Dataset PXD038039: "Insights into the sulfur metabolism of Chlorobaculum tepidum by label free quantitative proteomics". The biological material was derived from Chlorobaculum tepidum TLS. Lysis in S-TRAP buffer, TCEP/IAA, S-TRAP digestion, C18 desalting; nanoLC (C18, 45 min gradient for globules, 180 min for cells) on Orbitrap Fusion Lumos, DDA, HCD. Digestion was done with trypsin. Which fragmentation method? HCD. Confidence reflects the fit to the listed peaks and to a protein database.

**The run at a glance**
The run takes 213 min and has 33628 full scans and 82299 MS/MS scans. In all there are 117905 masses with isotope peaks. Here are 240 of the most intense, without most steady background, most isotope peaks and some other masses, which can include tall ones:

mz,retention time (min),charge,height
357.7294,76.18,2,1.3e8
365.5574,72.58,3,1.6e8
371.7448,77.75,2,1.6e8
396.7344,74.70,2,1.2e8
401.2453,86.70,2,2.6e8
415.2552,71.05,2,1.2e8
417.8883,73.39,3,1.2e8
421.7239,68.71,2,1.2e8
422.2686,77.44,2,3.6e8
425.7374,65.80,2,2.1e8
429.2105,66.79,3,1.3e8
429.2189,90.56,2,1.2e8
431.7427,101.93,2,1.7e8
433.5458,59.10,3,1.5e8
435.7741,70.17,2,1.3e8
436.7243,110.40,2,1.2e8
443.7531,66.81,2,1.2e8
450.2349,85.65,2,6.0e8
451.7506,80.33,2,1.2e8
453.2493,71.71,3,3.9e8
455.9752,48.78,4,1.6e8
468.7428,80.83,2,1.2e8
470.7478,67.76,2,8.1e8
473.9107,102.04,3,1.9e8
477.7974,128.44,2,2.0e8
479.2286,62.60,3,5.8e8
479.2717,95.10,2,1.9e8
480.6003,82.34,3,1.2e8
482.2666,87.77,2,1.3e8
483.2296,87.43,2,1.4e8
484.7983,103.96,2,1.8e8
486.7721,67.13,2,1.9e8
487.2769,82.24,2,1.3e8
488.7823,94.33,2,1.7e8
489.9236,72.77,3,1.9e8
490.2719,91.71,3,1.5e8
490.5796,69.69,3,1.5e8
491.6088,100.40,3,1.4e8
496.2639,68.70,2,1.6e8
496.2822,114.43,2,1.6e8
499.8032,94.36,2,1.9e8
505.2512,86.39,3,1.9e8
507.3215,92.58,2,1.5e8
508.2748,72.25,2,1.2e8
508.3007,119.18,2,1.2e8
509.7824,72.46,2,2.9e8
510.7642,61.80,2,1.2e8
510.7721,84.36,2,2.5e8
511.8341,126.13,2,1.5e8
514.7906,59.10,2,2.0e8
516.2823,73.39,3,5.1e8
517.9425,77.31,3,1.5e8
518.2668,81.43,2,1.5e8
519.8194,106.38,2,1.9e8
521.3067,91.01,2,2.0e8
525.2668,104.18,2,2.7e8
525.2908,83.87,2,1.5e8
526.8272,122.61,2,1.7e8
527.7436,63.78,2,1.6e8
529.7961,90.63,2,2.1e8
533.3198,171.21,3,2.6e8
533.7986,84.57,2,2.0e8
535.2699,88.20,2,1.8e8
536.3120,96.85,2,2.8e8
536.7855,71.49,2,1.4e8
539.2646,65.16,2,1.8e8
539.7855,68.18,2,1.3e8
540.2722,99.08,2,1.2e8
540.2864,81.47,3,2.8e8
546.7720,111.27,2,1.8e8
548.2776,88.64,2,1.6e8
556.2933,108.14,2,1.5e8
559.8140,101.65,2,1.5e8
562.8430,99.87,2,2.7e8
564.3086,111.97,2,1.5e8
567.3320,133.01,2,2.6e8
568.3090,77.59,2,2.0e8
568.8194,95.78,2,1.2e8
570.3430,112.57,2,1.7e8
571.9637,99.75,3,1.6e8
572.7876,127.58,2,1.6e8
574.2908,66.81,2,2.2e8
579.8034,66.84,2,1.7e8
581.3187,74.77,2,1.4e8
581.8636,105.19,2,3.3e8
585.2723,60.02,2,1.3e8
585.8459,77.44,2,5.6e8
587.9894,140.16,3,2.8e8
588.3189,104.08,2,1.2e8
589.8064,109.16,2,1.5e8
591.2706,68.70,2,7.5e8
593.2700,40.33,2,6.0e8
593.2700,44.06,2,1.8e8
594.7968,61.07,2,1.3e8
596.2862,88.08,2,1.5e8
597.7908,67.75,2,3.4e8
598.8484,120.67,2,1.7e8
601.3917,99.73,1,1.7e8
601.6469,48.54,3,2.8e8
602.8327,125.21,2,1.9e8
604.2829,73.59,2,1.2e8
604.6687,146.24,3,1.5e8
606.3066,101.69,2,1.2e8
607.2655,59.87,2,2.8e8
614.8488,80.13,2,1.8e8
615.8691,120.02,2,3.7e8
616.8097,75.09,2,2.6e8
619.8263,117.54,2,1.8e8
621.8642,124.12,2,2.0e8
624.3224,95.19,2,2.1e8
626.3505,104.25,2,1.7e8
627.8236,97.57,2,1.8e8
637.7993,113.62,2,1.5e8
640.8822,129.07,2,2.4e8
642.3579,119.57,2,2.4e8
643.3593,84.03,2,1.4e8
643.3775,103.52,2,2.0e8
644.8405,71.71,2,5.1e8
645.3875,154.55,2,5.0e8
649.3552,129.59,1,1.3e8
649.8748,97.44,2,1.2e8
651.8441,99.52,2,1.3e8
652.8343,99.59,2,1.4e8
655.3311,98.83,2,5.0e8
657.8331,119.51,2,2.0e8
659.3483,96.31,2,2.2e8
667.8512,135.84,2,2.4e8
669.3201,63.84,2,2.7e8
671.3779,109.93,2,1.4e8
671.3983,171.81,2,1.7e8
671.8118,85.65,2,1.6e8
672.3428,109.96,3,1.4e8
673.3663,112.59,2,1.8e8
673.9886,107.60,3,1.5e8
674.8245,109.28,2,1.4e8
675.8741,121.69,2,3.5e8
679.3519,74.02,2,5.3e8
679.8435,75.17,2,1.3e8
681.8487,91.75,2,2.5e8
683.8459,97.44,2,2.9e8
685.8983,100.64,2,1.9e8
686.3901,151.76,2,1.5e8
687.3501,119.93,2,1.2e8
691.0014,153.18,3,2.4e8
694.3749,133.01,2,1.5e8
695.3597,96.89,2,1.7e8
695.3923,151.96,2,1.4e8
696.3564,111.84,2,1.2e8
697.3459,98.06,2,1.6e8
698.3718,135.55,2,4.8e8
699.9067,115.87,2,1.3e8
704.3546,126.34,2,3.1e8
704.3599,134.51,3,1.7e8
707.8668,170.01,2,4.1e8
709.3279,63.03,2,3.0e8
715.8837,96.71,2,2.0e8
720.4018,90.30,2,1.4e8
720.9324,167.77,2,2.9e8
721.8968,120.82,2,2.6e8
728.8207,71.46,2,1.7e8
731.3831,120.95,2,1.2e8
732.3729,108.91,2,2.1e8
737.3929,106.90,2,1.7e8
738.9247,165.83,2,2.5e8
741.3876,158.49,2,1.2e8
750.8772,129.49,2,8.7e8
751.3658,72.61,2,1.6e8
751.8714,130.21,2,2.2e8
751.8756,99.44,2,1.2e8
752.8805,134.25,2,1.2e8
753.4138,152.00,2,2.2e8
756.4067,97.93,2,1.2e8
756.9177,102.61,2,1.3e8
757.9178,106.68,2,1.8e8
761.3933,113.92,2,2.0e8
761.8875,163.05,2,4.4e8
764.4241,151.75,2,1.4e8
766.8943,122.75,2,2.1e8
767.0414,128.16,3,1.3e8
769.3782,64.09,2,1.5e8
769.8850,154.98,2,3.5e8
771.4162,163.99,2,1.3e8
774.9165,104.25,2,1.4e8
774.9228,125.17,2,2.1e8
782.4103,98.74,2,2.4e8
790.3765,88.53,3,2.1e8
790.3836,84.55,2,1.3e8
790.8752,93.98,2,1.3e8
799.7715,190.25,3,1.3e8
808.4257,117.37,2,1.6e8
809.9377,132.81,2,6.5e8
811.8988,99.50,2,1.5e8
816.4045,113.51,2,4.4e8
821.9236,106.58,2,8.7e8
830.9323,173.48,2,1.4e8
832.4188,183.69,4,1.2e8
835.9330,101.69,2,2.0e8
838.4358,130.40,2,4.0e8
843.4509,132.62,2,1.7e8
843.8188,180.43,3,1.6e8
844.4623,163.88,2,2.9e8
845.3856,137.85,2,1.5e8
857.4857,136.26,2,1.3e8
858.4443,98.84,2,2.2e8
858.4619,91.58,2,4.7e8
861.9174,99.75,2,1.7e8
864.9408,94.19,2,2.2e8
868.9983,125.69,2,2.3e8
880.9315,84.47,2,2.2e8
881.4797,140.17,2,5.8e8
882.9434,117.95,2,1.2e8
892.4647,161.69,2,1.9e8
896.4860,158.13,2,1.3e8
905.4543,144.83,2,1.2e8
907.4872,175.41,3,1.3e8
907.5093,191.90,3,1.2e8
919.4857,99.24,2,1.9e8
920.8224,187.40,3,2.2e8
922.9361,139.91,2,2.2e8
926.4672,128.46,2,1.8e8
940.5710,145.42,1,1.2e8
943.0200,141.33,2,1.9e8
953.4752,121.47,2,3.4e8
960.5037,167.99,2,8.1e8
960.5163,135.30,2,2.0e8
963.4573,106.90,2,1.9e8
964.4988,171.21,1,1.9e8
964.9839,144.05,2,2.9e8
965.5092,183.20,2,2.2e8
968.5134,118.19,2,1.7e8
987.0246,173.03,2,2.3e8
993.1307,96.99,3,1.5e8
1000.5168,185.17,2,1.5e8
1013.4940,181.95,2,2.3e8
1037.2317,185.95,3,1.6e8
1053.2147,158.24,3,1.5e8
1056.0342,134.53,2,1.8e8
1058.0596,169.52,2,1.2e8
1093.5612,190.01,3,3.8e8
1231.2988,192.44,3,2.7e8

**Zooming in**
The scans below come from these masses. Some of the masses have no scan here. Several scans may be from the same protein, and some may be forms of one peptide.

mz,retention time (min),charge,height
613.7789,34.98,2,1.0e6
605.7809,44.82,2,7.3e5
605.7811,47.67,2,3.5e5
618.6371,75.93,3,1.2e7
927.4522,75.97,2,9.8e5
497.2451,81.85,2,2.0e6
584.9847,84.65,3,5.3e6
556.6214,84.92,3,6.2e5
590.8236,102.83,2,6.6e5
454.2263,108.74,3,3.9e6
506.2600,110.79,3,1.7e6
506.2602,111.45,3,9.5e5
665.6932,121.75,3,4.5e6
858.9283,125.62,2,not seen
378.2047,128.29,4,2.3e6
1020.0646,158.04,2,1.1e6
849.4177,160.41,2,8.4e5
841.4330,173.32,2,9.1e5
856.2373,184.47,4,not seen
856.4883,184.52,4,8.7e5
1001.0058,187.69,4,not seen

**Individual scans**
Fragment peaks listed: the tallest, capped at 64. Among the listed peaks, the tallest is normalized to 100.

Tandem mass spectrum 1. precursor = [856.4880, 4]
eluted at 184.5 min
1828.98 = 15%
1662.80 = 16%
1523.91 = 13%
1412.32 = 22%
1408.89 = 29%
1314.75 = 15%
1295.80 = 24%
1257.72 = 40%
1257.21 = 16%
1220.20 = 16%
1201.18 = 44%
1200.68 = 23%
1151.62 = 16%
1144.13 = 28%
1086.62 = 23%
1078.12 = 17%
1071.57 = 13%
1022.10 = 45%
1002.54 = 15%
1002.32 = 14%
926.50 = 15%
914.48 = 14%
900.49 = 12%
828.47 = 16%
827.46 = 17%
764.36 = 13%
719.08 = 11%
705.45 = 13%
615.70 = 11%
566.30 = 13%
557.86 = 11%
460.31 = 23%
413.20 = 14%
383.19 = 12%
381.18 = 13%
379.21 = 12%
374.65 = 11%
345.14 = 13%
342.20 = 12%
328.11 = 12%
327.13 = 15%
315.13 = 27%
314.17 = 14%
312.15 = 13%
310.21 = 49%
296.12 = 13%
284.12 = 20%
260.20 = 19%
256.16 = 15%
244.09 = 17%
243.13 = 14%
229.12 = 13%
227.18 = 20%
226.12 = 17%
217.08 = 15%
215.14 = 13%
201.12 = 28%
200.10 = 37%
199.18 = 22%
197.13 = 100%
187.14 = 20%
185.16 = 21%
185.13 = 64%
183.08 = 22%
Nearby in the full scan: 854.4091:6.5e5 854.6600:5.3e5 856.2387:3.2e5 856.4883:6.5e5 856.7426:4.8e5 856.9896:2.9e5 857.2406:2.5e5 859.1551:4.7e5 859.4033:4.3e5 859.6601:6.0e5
Putative peptide: AIAQDTPVILLDEPTAHLDLPNRLEIISLLK at M+1
How sure: 0.90
Source protein: Iron(III) ABC transporter, ATP-binding protein, putative (CT0412, Q8KFB5)
Marked peaks:
* 185.13 = b2
* 310.21 = internal-PVI
* 1022.10 = y18(2+)
* 1201.18 = y21(2+) 13C
* 1257.72 = y22(2+) 13C
* 1408.89 = y12
* 1144.13 = y20(2+)
* 315.13 = internal-AQD
* 1295.80 = y11
* 460.31 = y4
* 1086.62 = y19(2+)
* 1200.68 = y21(2+)
* 187.14 = y3(2+)
* 260.20 = y2
* 1078.12 = y19-NH3(2+)
* 1257.21 = y22(2+)
* 256.16 = b3
* 327.13 = internal-QDT-H2O
* 413.20 = internal-DTPV
* 345.14 = internal-QDT
* 1523.91 = y13
* 342.20 = internal-LLD
* 615.70 = y16(3+)

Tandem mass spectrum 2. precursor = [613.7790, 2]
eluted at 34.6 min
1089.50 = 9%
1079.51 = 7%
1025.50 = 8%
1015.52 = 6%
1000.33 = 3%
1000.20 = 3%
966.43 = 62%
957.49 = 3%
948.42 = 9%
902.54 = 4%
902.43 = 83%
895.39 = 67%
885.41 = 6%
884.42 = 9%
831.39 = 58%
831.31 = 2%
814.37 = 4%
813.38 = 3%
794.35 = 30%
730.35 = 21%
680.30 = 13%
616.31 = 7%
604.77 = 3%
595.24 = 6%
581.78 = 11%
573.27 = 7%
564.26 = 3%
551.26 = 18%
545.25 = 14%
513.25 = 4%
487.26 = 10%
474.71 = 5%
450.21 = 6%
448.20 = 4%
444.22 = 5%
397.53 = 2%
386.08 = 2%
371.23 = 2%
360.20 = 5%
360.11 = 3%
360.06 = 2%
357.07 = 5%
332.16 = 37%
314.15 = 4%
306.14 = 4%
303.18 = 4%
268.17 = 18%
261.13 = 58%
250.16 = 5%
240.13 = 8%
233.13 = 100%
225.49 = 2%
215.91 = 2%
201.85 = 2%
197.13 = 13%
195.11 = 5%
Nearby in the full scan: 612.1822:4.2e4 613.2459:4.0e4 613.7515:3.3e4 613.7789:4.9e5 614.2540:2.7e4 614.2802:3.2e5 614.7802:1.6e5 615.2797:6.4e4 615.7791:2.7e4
Putative peptide: M[Oxidation]LATNETM[Oxidation]QR
How sure: 0.99
Source protein: Polysulfide reductase, subunit B, putative (CT2241, Q8KAC2)
Marked peaks:
* 233.13 = a2
* 902.43 = y8-CH4SO
* 895.39 = y7
* 966.43 = y8
* 261.13 = b2
* 831.39 = y7-CH4SO
* 332.16 = b3
* 794.35 = y6
* 730.35 = y6-CH4SO
* 268.17 = b3-CH4SO
* 551.26 = y4
* 197.13 = b2-CH4SO
* 680.30 = y5
* 581.78 = precursor-CH4SO(2+)
* 487.26 = y4-CH4SO
* 948.42 = y8-H2O
* 1079.51 = y9
* 616.31 = y5-CH4SO
* 450.21 = y3
* 1015.52 = y9-CH4SO
* 474.71 = y8-H2O(2+)
* 303.18 = y2
* 448.20 = y7(2+)
* 314.15 = b3-H2O
* 604.77 = precursor-H2O(2+)

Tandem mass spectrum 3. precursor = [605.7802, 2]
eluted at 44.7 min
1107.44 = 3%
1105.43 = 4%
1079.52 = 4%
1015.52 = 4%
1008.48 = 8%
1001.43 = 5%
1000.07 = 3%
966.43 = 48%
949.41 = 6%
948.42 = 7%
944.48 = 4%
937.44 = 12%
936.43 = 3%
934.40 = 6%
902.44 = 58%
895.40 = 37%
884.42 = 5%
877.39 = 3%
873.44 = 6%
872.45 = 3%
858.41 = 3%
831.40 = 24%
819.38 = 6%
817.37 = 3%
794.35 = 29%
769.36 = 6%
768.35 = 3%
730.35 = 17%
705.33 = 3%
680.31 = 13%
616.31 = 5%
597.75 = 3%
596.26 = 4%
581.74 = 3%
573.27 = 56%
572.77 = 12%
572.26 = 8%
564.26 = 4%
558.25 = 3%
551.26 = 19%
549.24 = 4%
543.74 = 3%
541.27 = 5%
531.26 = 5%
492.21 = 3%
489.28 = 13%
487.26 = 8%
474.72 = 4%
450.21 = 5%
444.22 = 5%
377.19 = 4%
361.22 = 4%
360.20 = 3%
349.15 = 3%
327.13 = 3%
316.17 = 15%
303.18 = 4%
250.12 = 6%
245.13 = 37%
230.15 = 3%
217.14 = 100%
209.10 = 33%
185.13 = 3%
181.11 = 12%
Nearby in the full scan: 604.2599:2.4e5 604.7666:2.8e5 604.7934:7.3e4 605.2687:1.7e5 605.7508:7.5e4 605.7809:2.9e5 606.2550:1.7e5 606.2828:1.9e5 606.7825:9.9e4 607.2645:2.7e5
Relative to scan 2, the neutral mass is about 16.00 Da lighter. Shared peaks include scan 2's y2, y3, y4, y5, y6, y7, y8 and y9. Moved by the same mass: that scan's b2 to 245.13, b3 to 316.17.
Putative peptide: MLATNETM[Oxidation]QR
How sure: 0.99
Source protein: Polysulfide reductase, subunit B, putative (CT2241, Q8KAC2)
Marked peaks:
* 217.14 = a2
* 902.44 = y8-CH4SO
* 966.43 = y8
* 245.13 = b2
* 895.40 = y7
* 794.35 = y6
* 831.40 = y7-CH4SO
* 551.26 = y4
* 730.35 = y6-CH4SO
* 316.17 = b3
* 680.31 = y5
* 487.26 = y4-CH4SO
* 948.42 = y8-H2O
* 949.41 = y8-NH3
* 450.21 = y3
* 531.26 = b5
* 616.31 = y5-CH4SO
* 1015.52 = y9-CH4SO
* 474.72 = y8-H2O(2+)
* 1079.52 = y9
* 303.18 = y2
* 185.13 = internal-LA
* 877.39 = y7-H2O

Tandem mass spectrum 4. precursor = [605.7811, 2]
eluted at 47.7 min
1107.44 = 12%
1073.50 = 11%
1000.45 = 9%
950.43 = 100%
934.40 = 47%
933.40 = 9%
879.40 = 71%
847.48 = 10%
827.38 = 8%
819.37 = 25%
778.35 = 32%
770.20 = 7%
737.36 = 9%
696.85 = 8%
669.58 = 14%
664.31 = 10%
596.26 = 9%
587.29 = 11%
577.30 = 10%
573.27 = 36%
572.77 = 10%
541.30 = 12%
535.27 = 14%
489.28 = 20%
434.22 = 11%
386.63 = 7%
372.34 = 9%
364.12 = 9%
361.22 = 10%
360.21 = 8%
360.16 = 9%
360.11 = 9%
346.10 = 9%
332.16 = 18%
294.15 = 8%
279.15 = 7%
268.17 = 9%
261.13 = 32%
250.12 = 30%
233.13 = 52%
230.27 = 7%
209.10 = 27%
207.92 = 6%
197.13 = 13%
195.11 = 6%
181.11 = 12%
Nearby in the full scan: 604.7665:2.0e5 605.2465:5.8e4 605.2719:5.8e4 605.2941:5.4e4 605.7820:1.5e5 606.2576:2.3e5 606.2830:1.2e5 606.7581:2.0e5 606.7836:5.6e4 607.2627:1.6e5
Against scan 2, the neutral mass is about 16.00 Da lighter. Shared peaks include scan 2's b2 and b3. Moved by the same mass: scan 2's y3 to 434.22, y4 to 535.27, y5 to 664.31, y6 to 778.35, y7 to 879.40.
Putative peptide: M[Oxidation]LATNETMQR
How sure: 0.99
Source protein: Polysulfide reductase, subunit B, putative (CT2241, Q8KAC2)
Marked peaks:
* 950.43 = y8
* 879.40 = y7
* 233.13 = a2
* 261.13 = b2
* 778.35 = y6
* 332.16 = b3
* 535.27 = y4
* 197.13 = b2-CH4SO
* 434.22 = y3
* 664.31 = y5
* 933.40 = y8-NH3
* 268.17 = b3-CH4SO

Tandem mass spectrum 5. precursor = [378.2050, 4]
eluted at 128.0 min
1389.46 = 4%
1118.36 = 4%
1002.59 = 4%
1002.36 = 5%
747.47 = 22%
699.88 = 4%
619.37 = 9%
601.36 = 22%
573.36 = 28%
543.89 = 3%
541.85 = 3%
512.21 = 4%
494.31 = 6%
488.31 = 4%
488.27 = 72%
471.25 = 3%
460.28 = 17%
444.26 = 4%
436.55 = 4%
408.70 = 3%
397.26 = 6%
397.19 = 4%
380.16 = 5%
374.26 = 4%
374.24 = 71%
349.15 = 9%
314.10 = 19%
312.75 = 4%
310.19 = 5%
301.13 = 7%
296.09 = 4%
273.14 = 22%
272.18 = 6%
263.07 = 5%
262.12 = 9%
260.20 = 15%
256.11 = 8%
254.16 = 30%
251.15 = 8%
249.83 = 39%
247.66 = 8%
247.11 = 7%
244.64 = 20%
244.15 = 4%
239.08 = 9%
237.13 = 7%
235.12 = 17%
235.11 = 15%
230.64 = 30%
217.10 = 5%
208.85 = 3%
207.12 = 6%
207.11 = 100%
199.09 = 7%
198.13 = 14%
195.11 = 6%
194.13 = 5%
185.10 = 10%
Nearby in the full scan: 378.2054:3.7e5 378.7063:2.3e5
Putative peptide: SFNWLDPRPHIK
How sure: 0.99
Source protein: Polysulfide reductase, subunit B, putative (CT2241, Q8KAC2)
Marked peaks:
* 207.11 = a2
* 488.27 = internal-PRPH
* 374.24 = y6(2+)
* 249.83 = y6(3+)
* 601.36 = internal-PRPHI
* 747.47 = y6
* 260.20 = y2
* 235.11 = b2
* 349.15 = b3
* 247.66 = y4(2+)
* 494.31 = y4
* 397.26 = y3
* 217.10 = b2-H2O

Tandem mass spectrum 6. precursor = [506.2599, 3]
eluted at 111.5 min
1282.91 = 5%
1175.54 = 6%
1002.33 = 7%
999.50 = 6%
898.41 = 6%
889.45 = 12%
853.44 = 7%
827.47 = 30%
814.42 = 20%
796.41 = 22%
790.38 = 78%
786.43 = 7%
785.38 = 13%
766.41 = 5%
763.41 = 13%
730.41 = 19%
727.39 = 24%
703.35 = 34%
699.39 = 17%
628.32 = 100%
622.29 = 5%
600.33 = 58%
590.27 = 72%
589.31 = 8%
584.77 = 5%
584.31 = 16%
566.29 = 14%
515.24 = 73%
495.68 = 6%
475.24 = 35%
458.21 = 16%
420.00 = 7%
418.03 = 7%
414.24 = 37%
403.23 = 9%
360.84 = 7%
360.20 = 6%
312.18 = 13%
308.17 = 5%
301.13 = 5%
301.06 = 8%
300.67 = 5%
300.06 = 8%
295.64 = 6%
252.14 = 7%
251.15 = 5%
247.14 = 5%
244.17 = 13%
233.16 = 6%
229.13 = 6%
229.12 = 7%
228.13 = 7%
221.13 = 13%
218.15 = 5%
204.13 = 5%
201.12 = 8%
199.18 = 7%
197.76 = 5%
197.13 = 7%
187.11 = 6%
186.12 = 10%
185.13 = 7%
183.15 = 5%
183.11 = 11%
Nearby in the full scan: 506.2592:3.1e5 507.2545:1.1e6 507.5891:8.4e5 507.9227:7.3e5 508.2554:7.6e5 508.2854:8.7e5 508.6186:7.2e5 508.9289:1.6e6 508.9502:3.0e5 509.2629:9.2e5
Putative peptide: RWDGIVSIDYHR
How sure: 0.99
Source protein: Polysulfide reductase, subunit B, putative (CT2241, Q8KAC2)
Marked peaks:
* 628.32 = b5
* 790.38 = y6
* 515.24 = b4
* 590.27 = y4
* 600.33 = a5
* 475.24 = y3
* 703.35 = y5
* 727.39 = b6
* 796.41 = b7-H2O
* 814.42 = b7
* 699.39 = a6
* 458.21 = b3
* 312.18 = y2
* 889.45 = y7
* 183.11 = internal-SI-H2O
* 201.12 = internal-SI
* 786.43 = a7
* 229.12 = internal-ID
* 187.11 = internal-VS
* 295.64 = y4(2+)
* 301.13 = internal-YH

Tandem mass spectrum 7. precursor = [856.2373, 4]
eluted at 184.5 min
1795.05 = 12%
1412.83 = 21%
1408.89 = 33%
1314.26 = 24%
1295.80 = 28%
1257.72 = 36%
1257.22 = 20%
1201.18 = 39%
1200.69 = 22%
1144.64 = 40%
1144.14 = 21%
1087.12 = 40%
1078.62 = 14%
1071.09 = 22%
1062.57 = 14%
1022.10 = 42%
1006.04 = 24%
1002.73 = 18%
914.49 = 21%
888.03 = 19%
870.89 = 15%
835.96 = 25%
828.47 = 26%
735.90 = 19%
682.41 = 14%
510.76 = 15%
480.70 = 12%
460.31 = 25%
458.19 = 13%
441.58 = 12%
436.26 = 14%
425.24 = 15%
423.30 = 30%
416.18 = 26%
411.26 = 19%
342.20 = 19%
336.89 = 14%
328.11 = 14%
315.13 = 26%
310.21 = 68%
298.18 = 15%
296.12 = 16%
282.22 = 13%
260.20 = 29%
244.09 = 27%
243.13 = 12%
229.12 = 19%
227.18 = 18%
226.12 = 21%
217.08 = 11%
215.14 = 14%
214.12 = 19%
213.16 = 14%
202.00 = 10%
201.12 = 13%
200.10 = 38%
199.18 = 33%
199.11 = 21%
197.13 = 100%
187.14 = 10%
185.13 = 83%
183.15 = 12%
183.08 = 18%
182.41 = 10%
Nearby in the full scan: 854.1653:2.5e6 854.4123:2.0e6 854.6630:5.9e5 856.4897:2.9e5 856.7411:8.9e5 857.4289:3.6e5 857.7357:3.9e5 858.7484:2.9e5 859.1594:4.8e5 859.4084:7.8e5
Putative peptide: AIAQDTPVILLDEPTAHLDLPNRLEIISLLK
How sure: 0.90
Source protein: Iron(III) ABC transporter, ATP-binding protein, putative (CT0412, Q8KFB5)
Marked peaks:
* 185.13 = b2
* 310.21 = internal-PVI
* 1022.10 = y18(2+)
* 1144.64 = y20(2+) 13C
* 1257.72 = y22(2+) 13C
* 1408.89 = y12
* 423.30 = internal-PVIL
* 260.20 = y2
* 1295.80 = y11
* 315.13 = internal-AQD
* 416.18 = internal-AQDT
* 460.31 = y4
* 1144.14 = y20(2+)
* 1257.22 = y22(2+)
* 342.20 = internal-LLD
* 411.26 = internal-TPVI
* 298.18 = internal-TPV
* 187.14 = y3(2+)

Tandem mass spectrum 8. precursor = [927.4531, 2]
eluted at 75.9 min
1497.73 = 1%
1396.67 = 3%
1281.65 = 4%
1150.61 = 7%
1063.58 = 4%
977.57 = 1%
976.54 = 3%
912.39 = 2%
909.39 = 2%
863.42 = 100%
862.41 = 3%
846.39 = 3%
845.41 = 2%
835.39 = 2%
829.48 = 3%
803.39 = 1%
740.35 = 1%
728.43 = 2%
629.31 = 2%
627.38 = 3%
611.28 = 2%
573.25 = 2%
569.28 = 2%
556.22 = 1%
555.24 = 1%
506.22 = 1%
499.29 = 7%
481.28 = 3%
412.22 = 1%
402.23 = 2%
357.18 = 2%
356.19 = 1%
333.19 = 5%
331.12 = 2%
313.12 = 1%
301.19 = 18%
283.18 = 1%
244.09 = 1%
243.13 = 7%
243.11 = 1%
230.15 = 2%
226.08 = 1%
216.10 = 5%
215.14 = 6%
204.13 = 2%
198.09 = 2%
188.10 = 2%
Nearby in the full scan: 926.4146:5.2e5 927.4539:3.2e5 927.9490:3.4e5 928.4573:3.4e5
Putative peptide: LENTDMSSFTTKPTPGK
How sure: 0.99
Source protein: Polysulfide reductase, subunit B, putative (CT2241, Q8KAC2)
Marked peaks:
* 301.19 = y3
* 499.29 = y5
* 1150.61 = y11
* 243.13 = b2
* 215.14 = a2
* 1063.58 = y10
* 1281.65 = y12
* 829.48 = y8
* 976.54 = y9
* 1396.67 = y13
* 627.38 = y6
* 481.28 = y5-H2O
* 204.13 = y2
* 728.43 = y7
* 331.12 = internal-NTD
* 573.25 = b5
* 357.18 = b3
* 402.23 = y4
* 1497.73 = y14
* 555.24 = b5-H2O
* 740.35 = y14-H2O(2+)
* 313.12 = internal-NTD-H2O
* 283.18 = y3-H2O
* 556.22 = b5-NH3

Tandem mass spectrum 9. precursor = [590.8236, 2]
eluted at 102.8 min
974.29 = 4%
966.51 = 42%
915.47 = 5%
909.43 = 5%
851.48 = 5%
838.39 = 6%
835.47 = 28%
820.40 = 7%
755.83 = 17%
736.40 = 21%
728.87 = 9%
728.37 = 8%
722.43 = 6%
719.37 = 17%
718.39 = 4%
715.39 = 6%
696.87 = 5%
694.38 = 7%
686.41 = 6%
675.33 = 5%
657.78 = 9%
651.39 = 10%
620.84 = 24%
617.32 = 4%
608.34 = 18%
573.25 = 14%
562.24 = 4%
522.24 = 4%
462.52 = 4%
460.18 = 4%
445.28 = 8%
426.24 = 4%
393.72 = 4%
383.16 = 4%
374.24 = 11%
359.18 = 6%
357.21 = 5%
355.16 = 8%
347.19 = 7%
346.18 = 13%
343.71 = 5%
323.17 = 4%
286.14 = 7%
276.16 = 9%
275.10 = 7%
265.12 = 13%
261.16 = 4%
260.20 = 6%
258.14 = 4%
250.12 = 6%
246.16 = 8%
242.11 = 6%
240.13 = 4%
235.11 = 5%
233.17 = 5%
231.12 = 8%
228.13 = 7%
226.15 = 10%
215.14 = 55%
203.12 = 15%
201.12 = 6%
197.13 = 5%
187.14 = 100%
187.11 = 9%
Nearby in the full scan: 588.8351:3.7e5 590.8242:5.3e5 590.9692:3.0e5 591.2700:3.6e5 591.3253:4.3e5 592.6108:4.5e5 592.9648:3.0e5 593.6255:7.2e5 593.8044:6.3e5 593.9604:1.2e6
Putative peptide: TLMVQYANLK
How sure: 0.99
Source protein: DNA 3'-5' helicase (uvrD, Q8KFI3)
Marked peaks:
* 187.14 = a2
* 215.14 = b2
* 966.51 = y8
* 835.47 = y7
* 736.40 = y6
* 608.34 = y5
* 719.37 = y6-NH3
* 203.12 = internal-MV-CO
* 346.18 = b3
* 374.24 = y3
* 445.28 = y4
* 231.12 = internal-MV
* 228.13 = internal-VQ
* 359.18 = internal-MVQ
* 260.20 = y2
* 235.11 = internal-YA
* 197.13 = b2-H2O
* 357.21 = y3-NH3
* 522.24 = internal-MVQY

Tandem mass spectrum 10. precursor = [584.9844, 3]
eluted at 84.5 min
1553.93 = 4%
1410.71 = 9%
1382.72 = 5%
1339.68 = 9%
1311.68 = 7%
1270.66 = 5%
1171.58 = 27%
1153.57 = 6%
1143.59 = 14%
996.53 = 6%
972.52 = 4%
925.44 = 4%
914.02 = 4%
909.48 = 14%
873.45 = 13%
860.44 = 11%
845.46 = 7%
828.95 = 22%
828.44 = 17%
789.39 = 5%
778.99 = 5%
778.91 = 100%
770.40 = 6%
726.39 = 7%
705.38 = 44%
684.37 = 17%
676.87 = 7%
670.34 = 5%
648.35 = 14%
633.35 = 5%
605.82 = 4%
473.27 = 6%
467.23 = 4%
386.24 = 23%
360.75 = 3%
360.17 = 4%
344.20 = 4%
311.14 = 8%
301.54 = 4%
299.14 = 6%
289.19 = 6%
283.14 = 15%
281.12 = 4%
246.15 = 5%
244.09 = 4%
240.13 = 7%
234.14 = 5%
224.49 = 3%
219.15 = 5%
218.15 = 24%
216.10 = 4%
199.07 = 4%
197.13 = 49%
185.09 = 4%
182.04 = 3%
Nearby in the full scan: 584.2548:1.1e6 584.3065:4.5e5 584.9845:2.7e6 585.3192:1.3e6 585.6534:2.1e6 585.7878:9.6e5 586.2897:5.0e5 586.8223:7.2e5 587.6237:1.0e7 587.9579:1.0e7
Putative peptide: PVFGSSLRPQPGGSPAAK
How sure: 0.99
Source protein: DNA 3'-5' helicase (uvrD, Q8KFI3)
Marked peaks:
* 778.91 = y16(2+)
* 197.13 = b2
* 705.38 = y15(2+)
* 218.15 = y2
* 386.24 = y4
* 828.95 = y17(2+) 13C
* 684.37 = y8
* 828.44 = y17(2+)
* 909.48 = y10
* 676.87 = y14(2+)
* 240.13 = internal-PAA
* 770.40 = y16-NH3(2+)
* 299.14 = internal-PGGS
* 473.27 = y5
* 289.19 = y3
* 633.35 = y13(2+)
* 185.09 = internal-SP
* 344.20 = b3
* 467.23 = internal-PGGSPA

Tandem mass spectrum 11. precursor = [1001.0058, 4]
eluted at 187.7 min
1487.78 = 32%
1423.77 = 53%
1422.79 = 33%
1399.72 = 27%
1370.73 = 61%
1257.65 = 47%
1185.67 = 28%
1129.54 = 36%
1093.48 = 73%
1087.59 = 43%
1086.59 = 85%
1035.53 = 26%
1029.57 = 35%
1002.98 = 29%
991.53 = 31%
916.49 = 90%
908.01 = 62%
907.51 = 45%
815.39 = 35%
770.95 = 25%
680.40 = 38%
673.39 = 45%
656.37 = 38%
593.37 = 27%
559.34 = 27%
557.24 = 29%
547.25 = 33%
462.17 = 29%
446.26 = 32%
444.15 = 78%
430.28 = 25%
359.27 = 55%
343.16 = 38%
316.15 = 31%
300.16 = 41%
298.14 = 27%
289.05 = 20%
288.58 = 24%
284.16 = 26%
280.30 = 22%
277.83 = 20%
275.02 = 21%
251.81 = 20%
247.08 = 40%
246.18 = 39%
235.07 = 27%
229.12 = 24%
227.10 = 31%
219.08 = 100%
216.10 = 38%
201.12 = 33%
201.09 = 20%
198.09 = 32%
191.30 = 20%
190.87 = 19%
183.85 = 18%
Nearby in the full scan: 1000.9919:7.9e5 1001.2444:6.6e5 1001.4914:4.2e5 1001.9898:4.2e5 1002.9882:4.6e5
Putative peptide: KQAEEGTAYDVLSM[Oxidation]LYETTGLLSLLKEENTPEALAR at M+1
How sure: 0.60
Source protein: DNA 3'-5' helicase (uvrD, Q8KFI3), if the peptide is right
Marked peaks:
* 1093.48 = b10
* 1370.73 = y12
* 1257.65 = y11
* 656.37 = y6
* 1129.54 = y10
* 815.39 = b8
* 547.25 = b10(2+)
* 430.28 = y4

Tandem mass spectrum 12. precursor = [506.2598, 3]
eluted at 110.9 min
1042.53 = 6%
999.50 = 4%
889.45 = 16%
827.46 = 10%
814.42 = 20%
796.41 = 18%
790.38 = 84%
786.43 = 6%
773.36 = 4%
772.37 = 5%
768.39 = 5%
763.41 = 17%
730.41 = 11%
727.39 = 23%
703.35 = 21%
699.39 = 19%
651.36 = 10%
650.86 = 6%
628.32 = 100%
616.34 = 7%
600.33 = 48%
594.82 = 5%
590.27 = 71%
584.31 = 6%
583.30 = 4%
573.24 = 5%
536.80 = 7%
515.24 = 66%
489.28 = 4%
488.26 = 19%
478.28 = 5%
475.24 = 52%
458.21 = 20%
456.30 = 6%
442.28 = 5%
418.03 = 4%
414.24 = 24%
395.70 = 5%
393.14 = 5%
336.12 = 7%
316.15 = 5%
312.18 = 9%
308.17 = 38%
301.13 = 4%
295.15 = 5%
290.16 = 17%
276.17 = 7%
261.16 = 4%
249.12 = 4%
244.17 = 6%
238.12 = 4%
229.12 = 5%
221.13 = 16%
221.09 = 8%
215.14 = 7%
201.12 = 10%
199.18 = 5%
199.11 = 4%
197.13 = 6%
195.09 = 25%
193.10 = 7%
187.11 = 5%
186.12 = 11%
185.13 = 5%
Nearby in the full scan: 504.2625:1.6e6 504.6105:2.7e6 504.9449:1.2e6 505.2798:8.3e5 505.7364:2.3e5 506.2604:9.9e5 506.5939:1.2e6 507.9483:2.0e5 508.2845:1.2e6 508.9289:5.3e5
The same precursor as scan 6. Recurring here: scan 6's b6, b7, y2, y3, y4, y5, y6 and y7.
Putative peptide: RWDGIVSIDYHR
How sure: 0.99
Source protein: Polysulfide reductase, subunit B, putative (CT2241, Q8KAC2)
Marked peaks:
* 628.32 = b5
* 790.38 = y6
* 590.27 = y4
* 515.24 = b4
* 475.24 = y3
* 600.33 = a5
* 727.39 = b6
* 703.35 = y5
* 814.42 = b7
* 458.21 = b3
* 699.39 = a6
* 796.41 = b7-H2O
* 889.45 = y7
* 201.12 = internal-SI
* 312.18 = y2
* 1042.53 = b9
* 786.43 = a7
* 772.37 = y6-H2O
* 573.24 = y4-NH3
* 295.15 = y2-NH3
* 316.15 = internal-SID
* 187.11 = internal-VS
* 229.12 = internal-ID
* 395.70 = y6(2+)
* 238.12 = y3(2+)
* 773.36 = y6-NH3
* 301.13 = internal-YH

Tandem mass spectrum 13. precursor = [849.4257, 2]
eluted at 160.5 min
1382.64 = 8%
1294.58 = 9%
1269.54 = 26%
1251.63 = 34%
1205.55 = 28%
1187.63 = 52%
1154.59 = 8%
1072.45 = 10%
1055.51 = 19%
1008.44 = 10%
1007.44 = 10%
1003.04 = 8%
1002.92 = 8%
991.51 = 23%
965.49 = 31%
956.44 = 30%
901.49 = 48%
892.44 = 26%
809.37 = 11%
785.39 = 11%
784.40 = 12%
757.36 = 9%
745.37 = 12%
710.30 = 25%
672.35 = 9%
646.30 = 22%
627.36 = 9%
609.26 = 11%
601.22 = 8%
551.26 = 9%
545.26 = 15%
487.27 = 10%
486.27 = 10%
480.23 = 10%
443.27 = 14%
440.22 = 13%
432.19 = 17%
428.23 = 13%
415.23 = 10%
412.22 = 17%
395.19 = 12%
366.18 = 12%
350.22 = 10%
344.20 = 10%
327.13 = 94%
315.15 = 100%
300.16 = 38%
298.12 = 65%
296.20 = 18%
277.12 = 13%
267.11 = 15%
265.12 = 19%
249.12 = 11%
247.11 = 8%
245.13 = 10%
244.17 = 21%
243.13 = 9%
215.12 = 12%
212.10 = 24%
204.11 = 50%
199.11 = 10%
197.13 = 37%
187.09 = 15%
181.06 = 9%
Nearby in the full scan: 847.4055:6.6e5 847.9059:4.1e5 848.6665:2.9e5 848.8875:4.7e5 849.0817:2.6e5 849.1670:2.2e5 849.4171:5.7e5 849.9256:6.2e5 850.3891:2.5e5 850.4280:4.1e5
Putative peptide: GLEFPVVFVTGM[Oxidation]EEK
How sure: 0.90
Source protein: DNA 3'-5' helicase (uvrD, Q8KFI3)
Marked peaks:
* 1187.63 = y11-CH4SO
* 300.16 = b3
* 1251.63 = y11
* 956.44 = y8
* 892.44 = y8-CH4SO
* 710.30 = y6
* 991.51 = y9-CH4SO
* 646.30 = y6-CH4SO
* 1055.51 = y9
* 745.37 = y7-CH4SO
* 809.37 = y7
* 609.26 = y5
* 1154.59 = y10

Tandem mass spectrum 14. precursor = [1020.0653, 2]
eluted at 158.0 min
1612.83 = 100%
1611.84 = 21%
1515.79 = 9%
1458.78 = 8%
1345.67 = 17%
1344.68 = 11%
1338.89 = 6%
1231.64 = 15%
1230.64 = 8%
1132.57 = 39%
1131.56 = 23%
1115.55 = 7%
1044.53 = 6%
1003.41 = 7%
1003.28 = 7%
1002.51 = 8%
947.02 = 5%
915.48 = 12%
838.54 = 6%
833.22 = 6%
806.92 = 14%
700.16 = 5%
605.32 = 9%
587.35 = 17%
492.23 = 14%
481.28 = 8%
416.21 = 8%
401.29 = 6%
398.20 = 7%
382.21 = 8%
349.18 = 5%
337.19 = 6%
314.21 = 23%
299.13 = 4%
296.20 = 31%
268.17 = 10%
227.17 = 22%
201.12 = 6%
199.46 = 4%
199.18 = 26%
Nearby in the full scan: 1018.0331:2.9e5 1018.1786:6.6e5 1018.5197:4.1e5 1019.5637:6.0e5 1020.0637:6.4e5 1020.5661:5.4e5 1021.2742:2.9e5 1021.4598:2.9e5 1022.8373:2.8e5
Putative peptide: no reliable match
Some peaks fit a peptide that may have been co-isolated: LISLPGLNVSEQAEGEIIR [z=2] - b2 227.17, b3 314.21, y3 401.29, y5 587.35, y8 915.48, y9 1044.53, y10 1131.56, y11 1230.64, y12 1344.68, y15 1611.84

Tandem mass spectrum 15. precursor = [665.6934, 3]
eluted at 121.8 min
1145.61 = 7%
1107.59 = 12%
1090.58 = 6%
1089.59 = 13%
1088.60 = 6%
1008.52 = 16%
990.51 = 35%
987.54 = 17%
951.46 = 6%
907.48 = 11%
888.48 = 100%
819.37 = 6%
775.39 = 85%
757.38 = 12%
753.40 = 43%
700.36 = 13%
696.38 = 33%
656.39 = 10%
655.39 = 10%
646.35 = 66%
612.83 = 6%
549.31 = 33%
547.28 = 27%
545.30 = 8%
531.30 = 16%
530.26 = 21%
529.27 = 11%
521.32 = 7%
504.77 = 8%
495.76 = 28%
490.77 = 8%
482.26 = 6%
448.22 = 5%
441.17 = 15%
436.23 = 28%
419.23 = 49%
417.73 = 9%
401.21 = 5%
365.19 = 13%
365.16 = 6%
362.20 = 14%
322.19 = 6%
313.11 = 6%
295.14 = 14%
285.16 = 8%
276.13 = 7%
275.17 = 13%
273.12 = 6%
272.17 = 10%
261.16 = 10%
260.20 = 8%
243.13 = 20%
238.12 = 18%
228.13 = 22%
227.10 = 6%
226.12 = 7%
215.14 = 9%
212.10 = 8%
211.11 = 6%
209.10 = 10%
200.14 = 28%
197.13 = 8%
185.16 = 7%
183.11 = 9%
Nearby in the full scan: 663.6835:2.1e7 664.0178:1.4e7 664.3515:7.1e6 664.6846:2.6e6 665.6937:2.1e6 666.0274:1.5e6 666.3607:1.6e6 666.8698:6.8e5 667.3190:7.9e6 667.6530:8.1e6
Putative peptide: VQHAIFGPGTVLEVQGSGAK
How sure: 0.99
Source protein: DNA 3'-5' helicase (uvrD, Q8KFI3)
Marked peaks:
* 888.48 = y9
* 775.39 = y8
* 646.35 = y7
* 419.23 = y5
* 753.40 = b7
* 990.51 = b10-H2O
* 549.31 = b5
* 696.38 = b6
* 495.76 = b10-H2O(2+)
* 200.14 = a2
* 436.23 = b4
* 547.28 = y6
* 228.13 = b2
* 530.26 = y6-NH3
* 243.13 = internal-LE
* 987.54 = y10
* 531.30 = b5-H2O
* 1008.52 = b10
* 362.20 = y4
* 365.19 = b3
* 275.17 = y3
* 1089.59 = b11-H2O
* 1107.59 = b11
* 757.38 = y8-H2O
* 529.27 = y6-H2O
* 907.48 = b9
* 209.10 = internal-HA
* 215.14 = internal-LE-CO
* 504.77 = b10(2+)
* 545.30 = b11-H2O(2+)
* 212.10 = internal-GPG
* 285.16 = internal-VQG
* 1145.61 = y12
* 521.32 = a5
* 211.11 = b2-NH3
* 612.83 = y13-H2O(2+)
* 322.19 = internal-HAI
* 273.12 = internal-QGS
* 1090.58 = b11-NH3
* 1088.60 = y11
* 401.21 = y5-H2O

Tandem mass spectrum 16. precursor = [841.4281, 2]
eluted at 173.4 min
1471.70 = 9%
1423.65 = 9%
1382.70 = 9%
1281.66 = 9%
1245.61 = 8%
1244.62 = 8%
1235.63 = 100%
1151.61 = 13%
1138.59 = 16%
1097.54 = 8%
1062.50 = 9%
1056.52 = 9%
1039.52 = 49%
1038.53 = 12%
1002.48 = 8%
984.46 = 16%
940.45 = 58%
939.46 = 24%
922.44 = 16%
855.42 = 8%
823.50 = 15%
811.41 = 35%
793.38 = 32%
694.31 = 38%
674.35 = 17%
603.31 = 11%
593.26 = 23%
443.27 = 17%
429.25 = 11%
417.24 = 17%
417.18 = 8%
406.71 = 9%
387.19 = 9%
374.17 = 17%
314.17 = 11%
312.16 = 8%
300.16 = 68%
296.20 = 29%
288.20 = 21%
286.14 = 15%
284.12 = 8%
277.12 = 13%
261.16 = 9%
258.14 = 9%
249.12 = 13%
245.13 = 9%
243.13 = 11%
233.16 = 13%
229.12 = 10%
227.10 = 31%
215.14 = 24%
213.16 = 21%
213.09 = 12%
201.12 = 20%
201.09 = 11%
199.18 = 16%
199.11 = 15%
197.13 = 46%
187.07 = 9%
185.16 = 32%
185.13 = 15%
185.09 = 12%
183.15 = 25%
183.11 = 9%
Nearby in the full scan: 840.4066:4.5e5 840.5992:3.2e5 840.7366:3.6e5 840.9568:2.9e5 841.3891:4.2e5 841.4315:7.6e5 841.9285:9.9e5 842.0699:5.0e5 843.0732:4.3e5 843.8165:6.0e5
Against scan 13, this peptide measures about 16.00 Da lighter. Shared peaks include that scan's b3. Moved by the same mass: that scan's y5 to 593.26, y6 to 694.31, y7 to 793.38, y8 to 940.45, y9 to 1039.52.
Putative peptide: GLEFPVVFVTGMEEK
How sure: 0.99
Source protein: DNA 3'-5' helicase (uvrD, Q8KFI3)
Marked peaks:
* 1235.63 = y11
* 300.16 = b3
* 940.45 = y8
* 1039.52 = y9
* 694.31 = y6
* 793.38 = y7
* 296.20 = internal-PVV
* 593.26 = y5
* 443.27 = internal-FPVV
* 374.17 = internal-EFP
* 1138.59 = y10
* 922.44 = y8-H2O
* 1382.70 = y12
* 258.14 = y2-H2O
* 387.19 = y3-H2O

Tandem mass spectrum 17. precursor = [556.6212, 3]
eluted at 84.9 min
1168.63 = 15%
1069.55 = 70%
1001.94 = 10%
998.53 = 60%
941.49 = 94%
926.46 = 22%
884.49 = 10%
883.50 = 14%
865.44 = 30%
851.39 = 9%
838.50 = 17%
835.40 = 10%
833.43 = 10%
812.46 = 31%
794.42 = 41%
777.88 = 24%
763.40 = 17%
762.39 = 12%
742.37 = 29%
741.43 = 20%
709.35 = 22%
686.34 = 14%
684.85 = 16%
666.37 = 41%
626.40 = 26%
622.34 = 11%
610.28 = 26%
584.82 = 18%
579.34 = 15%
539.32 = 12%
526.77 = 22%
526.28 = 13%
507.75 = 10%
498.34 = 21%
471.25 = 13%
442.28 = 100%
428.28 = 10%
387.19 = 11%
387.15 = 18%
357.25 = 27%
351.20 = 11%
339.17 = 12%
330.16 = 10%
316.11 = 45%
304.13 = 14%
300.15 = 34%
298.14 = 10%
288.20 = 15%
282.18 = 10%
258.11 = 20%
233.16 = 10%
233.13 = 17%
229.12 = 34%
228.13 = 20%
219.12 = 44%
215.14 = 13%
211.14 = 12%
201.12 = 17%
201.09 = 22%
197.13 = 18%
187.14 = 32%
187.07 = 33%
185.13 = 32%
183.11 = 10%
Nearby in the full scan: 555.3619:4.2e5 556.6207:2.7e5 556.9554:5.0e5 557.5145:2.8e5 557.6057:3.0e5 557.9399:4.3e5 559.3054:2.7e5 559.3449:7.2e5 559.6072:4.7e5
Putative peptide: IADAEVQFQSHPGIR
How sure: 0.99
Source protein: Uncharacterized protein (CT1866, Q8KBC3)
Marked peaks:
* 442.28 = y4
* 941.49 = y8
* 1069.55 = y9
* 316.11 = internal-DAE
* 666.37 = y6
* 794.42 = y7
* 300.15 = b3
* 229.12 = internal-EV
* 187.07 = internal-AD
* 185.13 = b2
* 742.37 = y13(2+)
* 777.88 = y14(2+)
* 526.77 = y9-NH3(2+)
* 201.09 = internal-AE
* 709.35 = b7-H2O
* 228.13 = internal-VQ
* 258.11 = internal-ADA
* 387.15 = internal-ADAE
* 584.82 = y10(2+)
* 201.12 = internal-EV-CO
* 684.85 = y12(2+)
* 1168.63 = y10
* 579.34 = y5
* 288.20 = y2
* 526.28 = y9-H2O(2+)
* 471.25 = y8(2+)

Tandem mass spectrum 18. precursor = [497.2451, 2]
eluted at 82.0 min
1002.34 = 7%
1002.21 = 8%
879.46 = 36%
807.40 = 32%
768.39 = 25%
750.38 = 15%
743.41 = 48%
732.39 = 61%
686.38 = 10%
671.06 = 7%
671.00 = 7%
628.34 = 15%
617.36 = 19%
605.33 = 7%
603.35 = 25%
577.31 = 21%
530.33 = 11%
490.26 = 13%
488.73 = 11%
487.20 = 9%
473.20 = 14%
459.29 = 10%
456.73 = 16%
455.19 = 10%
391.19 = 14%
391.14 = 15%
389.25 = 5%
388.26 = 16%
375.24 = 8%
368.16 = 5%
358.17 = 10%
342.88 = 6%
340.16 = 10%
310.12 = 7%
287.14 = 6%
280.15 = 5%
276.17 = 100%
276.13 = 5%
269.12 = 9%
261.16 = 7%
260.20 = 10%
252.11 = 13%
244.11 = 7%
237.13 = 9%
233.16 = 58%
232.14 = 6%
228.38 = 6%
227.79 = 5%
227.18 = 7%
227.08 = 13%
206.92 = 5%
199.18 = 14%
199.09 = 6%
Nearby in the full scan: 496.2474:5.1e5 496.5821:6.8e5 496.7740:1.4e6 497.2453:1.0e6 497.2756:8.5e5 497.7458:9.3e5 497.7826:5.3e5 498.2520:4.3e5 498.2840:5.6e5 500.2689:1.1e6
Putative peptide: WGM[Oxidation]LVDTR
How sure: 0.99
Source protein: Polysulfide reductase, subunit B, putative (CT2241, Q8KAC2)
Marked peaks:
* 276.17 = y2
* 743.41 = y7-CH4SO
* 807.40 = y7
* 603.35 = y5
* 391.14 = b3
* 750.38 = y6
* 391.19 = y3
* 490.26 = y4
* 488.73 = precursor-NH3(2+)
* 686.38 = y6-CH4SO
* 244.11 = b2
Further peaks fit a co-eluting peptide: IFDSAAGAIK [z=2] - y2 260.20, b2 261.16, y4 388.26, y5 459.29, y6 530.33, y7 617.36, y8 732.39, y9 879.46

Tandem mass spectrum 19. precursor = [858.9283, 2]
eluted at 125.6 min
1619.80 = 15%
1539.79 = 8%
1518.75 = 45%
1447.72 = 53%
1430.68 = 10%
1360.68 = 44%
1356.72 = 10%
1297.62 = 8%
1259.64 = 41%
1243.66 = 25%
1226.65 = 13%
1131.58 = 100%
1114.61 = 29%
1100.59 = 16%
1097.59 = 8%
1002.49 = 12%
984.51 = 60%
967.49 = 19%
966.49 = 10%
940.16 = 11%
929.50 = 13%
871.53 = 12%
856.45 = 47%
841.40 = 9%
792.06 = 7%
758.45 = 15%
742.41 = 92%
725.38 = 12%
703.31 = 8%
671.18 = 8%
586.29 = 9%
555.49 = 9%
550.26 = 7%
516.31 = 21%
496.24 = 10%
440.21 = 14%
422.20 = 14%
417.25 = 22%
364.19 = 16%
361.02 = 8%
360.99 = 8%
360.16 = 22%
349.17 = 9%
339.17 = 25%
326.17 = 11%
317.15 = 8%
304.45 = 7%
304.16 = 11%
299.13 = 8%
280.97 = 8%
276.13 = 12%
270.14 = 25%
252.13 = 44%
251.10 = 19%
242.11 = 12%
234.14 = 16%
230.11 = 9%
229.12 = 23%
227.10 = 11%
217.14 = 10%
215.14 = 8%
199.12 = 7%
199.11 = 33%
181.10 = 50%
Putative peptide: PTASTQFQNPEVLER
How sure: 0.99
Source protein: Polysulfide reductase, subunit B, putative (CT2241, Q8KAC2)
Marked peaks:
* 1131.58 = y9
* 742.41 = y6
* 984.51 = y8
* 1447.72 = y12
* 181.10 = b2-H2O
* 856.45 = y7
* 1518.75 = y13
* 1360.68 = y11
* 252.13 = b3-H2O
* 1259.64 = y10
* 199.11 = b2
* 339.17 = b4-H2O
* 270.14 = b3
* 229.12 = internal-EV
* 417.25 = y3
* 516.31 = y4
* 967.49 = y8-NH3
* 1619.80 = y14
* 440.21 = b5-H2O
* 276.13 = internal-QF
* 725.38 = y6-NH3
* 326.17 = internal-PEV
* 304.16 = y2
* 227.10 = internal-PE
* 1430.68 = y12-NH3
* 230.11 = internal-TQ
* 586.29 = b6
* 299.13 = internal-STQ-H2O
* 317.15 = internal-STQ

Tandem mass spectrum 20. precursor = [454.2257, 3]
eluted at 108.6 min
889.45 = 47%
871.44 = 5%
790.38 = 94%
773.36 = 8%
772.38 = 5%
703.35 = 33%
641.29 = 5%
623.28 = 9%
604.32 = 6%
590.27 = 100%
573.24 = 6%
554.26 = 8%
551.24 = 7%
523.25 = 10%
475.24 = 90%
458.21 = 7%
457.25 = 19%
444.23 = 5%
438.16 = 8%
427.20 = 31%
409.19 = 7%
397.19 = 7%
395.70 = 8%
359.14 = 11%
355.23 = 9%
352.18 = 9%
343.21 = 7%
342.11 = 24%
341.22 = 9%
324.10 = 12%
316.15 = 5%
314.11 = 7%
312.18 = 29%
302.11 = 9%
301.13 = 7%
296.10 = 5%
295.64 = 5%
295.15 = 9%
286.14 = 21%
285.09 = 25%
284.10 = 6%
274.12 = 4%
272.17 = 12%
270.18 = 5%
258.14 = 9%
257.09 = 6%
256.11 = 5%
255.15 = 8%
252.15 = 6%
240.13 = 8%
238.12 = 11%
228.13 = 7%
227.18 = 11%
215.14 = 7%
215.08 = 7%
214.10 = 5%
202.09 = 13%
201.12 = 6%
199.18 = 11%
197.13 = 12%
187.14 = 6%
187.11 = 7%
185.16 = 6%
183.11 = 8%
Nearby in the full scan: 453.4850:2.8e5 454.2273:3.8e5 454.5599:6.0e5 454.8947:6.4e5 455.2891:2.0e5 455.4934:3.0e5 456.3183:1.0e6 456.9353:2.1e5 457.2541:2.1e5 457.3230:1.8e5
Compared with scan 12, the neutral mass is about 156.10 Da lighter. Recurring here: scan 12's y2, y3, y3(2+), y4, y5, y6, y6(2+) and y7. Shifted by that mass: scan 12's b3 to 302.11 (b2 here), b4 to 359.14 (b3 here).
Putative peptide: WDGIVSIDYHR
How sure: 0.99
Source protein: Polysulfide reductase, subunit B, putative (CT2241, Q8KAC2)
Marked peaks:
* 590.27 = y4
* 790.38 = y6
* 475.24 = y3
* 889.45 = y7
* 703.35 = y5
* 312.18 = y2
* 286.14 = internal-DGI
* 359.14 = b3
* 238.12 = y3(2+)
* 302.11 = b2
* 295.15 = y2-NH3
* 352.18 = y5(2+)
* 773.36 = y6-NH3
* 395.70 = y6(2+)
* 183.11 = internal-SI-H2O
* 187.11 = internal-VS
* 301.13 = internal-YH
* 458.21 = y3-NH3
* 201.12 = internal-SI
* 284.10 = b2-H2O
* 573.24 = y4-NH3
* 295.64 = y4(2+)
* 871.44 = y7-H2O
* 270.18 = internal-GIV
* 772.38 = y6-H2O
* 316.15 = internal-SID
* 274.12 = a2

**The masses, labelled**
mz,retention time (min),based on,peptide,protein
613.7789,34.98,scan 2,M[Oxidation]LATNETM[Oxidation]QR,"Polysulfide reductase, subunit B, putative (Q8KAC2)"
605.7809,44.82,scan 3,MLATNETM[Oxidation]QR,"Polysulfide reductase, subunit B, putative (Q8KAC2)"
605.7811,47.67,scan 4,M[Oxidation]LATNETMQR,"Polysulfide reductase, subunit B, putative (Q8KAC2)"
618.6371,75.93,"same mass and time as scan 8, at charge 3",LENTDMSSFTTKPTPGK,"Polysulfide reductase, subunit B, putative (Q8KAC2)"
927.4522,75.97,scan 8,LENTDMSSFTTKPTPGK,"Polysulfide reductase, subunit B, putative (Q8KAC2)"
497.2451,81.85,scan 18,WGM[Oxidation]LVDTR,"Polysulfide reductase, subunit B, putative (Q8KAC2)"
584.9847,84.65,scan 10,PVFGSSLRPQPGGSPAAK,uvrD
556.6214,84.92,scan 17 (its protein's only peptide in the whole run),IADAEVQFQSHPGIR,Uncharacterized protein (Q8KBC3) (rests on one peptide)
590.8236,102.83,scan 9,TLMVQYANLK,uvrD
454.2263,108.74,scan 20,WDGIVSIDYHR,"Polysulfide reductase, subunit B, putative (Q8KAC2)"
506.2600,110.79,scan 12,RWDGIVSIDYHR,"Polysulfide reductase, subunit B, putative (Q8KAC2)"
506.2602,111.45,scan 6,RWDGIVSIDYHR,"Polysulfide reductase, subunit B, putative (Q8KAC2)"
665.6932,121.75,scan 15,VQHAIFGPGTVLEVQGSGAK,uvrD
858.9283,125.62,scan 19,PTASTQFQNPEVLER,"Polysulfide reductase, subunit B, putative (Q8KAC2)"
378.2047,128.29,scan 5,SFNWLDPRPHIK,"Polysulfide reductase, subunit B, putative (Q8KAC2)"
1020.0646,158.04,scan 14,unlabelled,-
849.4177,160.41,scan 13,GLEFPVVFVTGM[Oxidation]EEK,uvrD
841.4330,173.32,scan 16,GLEFPVVFVTGMEEK,uvrD
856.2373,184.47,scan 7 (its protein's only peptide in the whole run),AIAQDTPVILLDEPTAHLDLPNRLEIISLLK,"Iron(III) ABC transporter, ATP-binding protein, putative (Q8KFB5) (rests on one peptide)"
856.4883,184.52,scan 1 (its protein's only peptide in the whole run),AIAQDTPVILLDEPTAHLDLPNRLEIISLLK at M+1,"Iron(III) ABC transporter, ATP-binding protein, putative (Q8KFB5) (rests on one peptide)"
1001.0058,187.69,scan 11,KQAEEGTAYDVLSM[Oxidation]LYETTGLLSLLKEENTPEALAR at M+1 (uncertain),"uvrD, if the peptide is right"

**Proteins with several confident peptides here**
- Scans 2, 3, 4, 5, 6, 8, 12, 18, 19 and 20: 7 peptides of Polysulfide reductase, subunit B, putative (CT2241, Q8KAC2). These scans cover residues 32-48, 51-58, 100-114, 140-151, 168-179 and 235-244 of its 258 residues.
- Scans 9, 10, 13, 15 and 16: 4 peptides of DNA 3'-5' helicase (uvrD, Q8KFI3). These scans cover residues 573-587, 672-689, 715-734 and 748-757 of its 759 residues. Scan 11 may belong here too.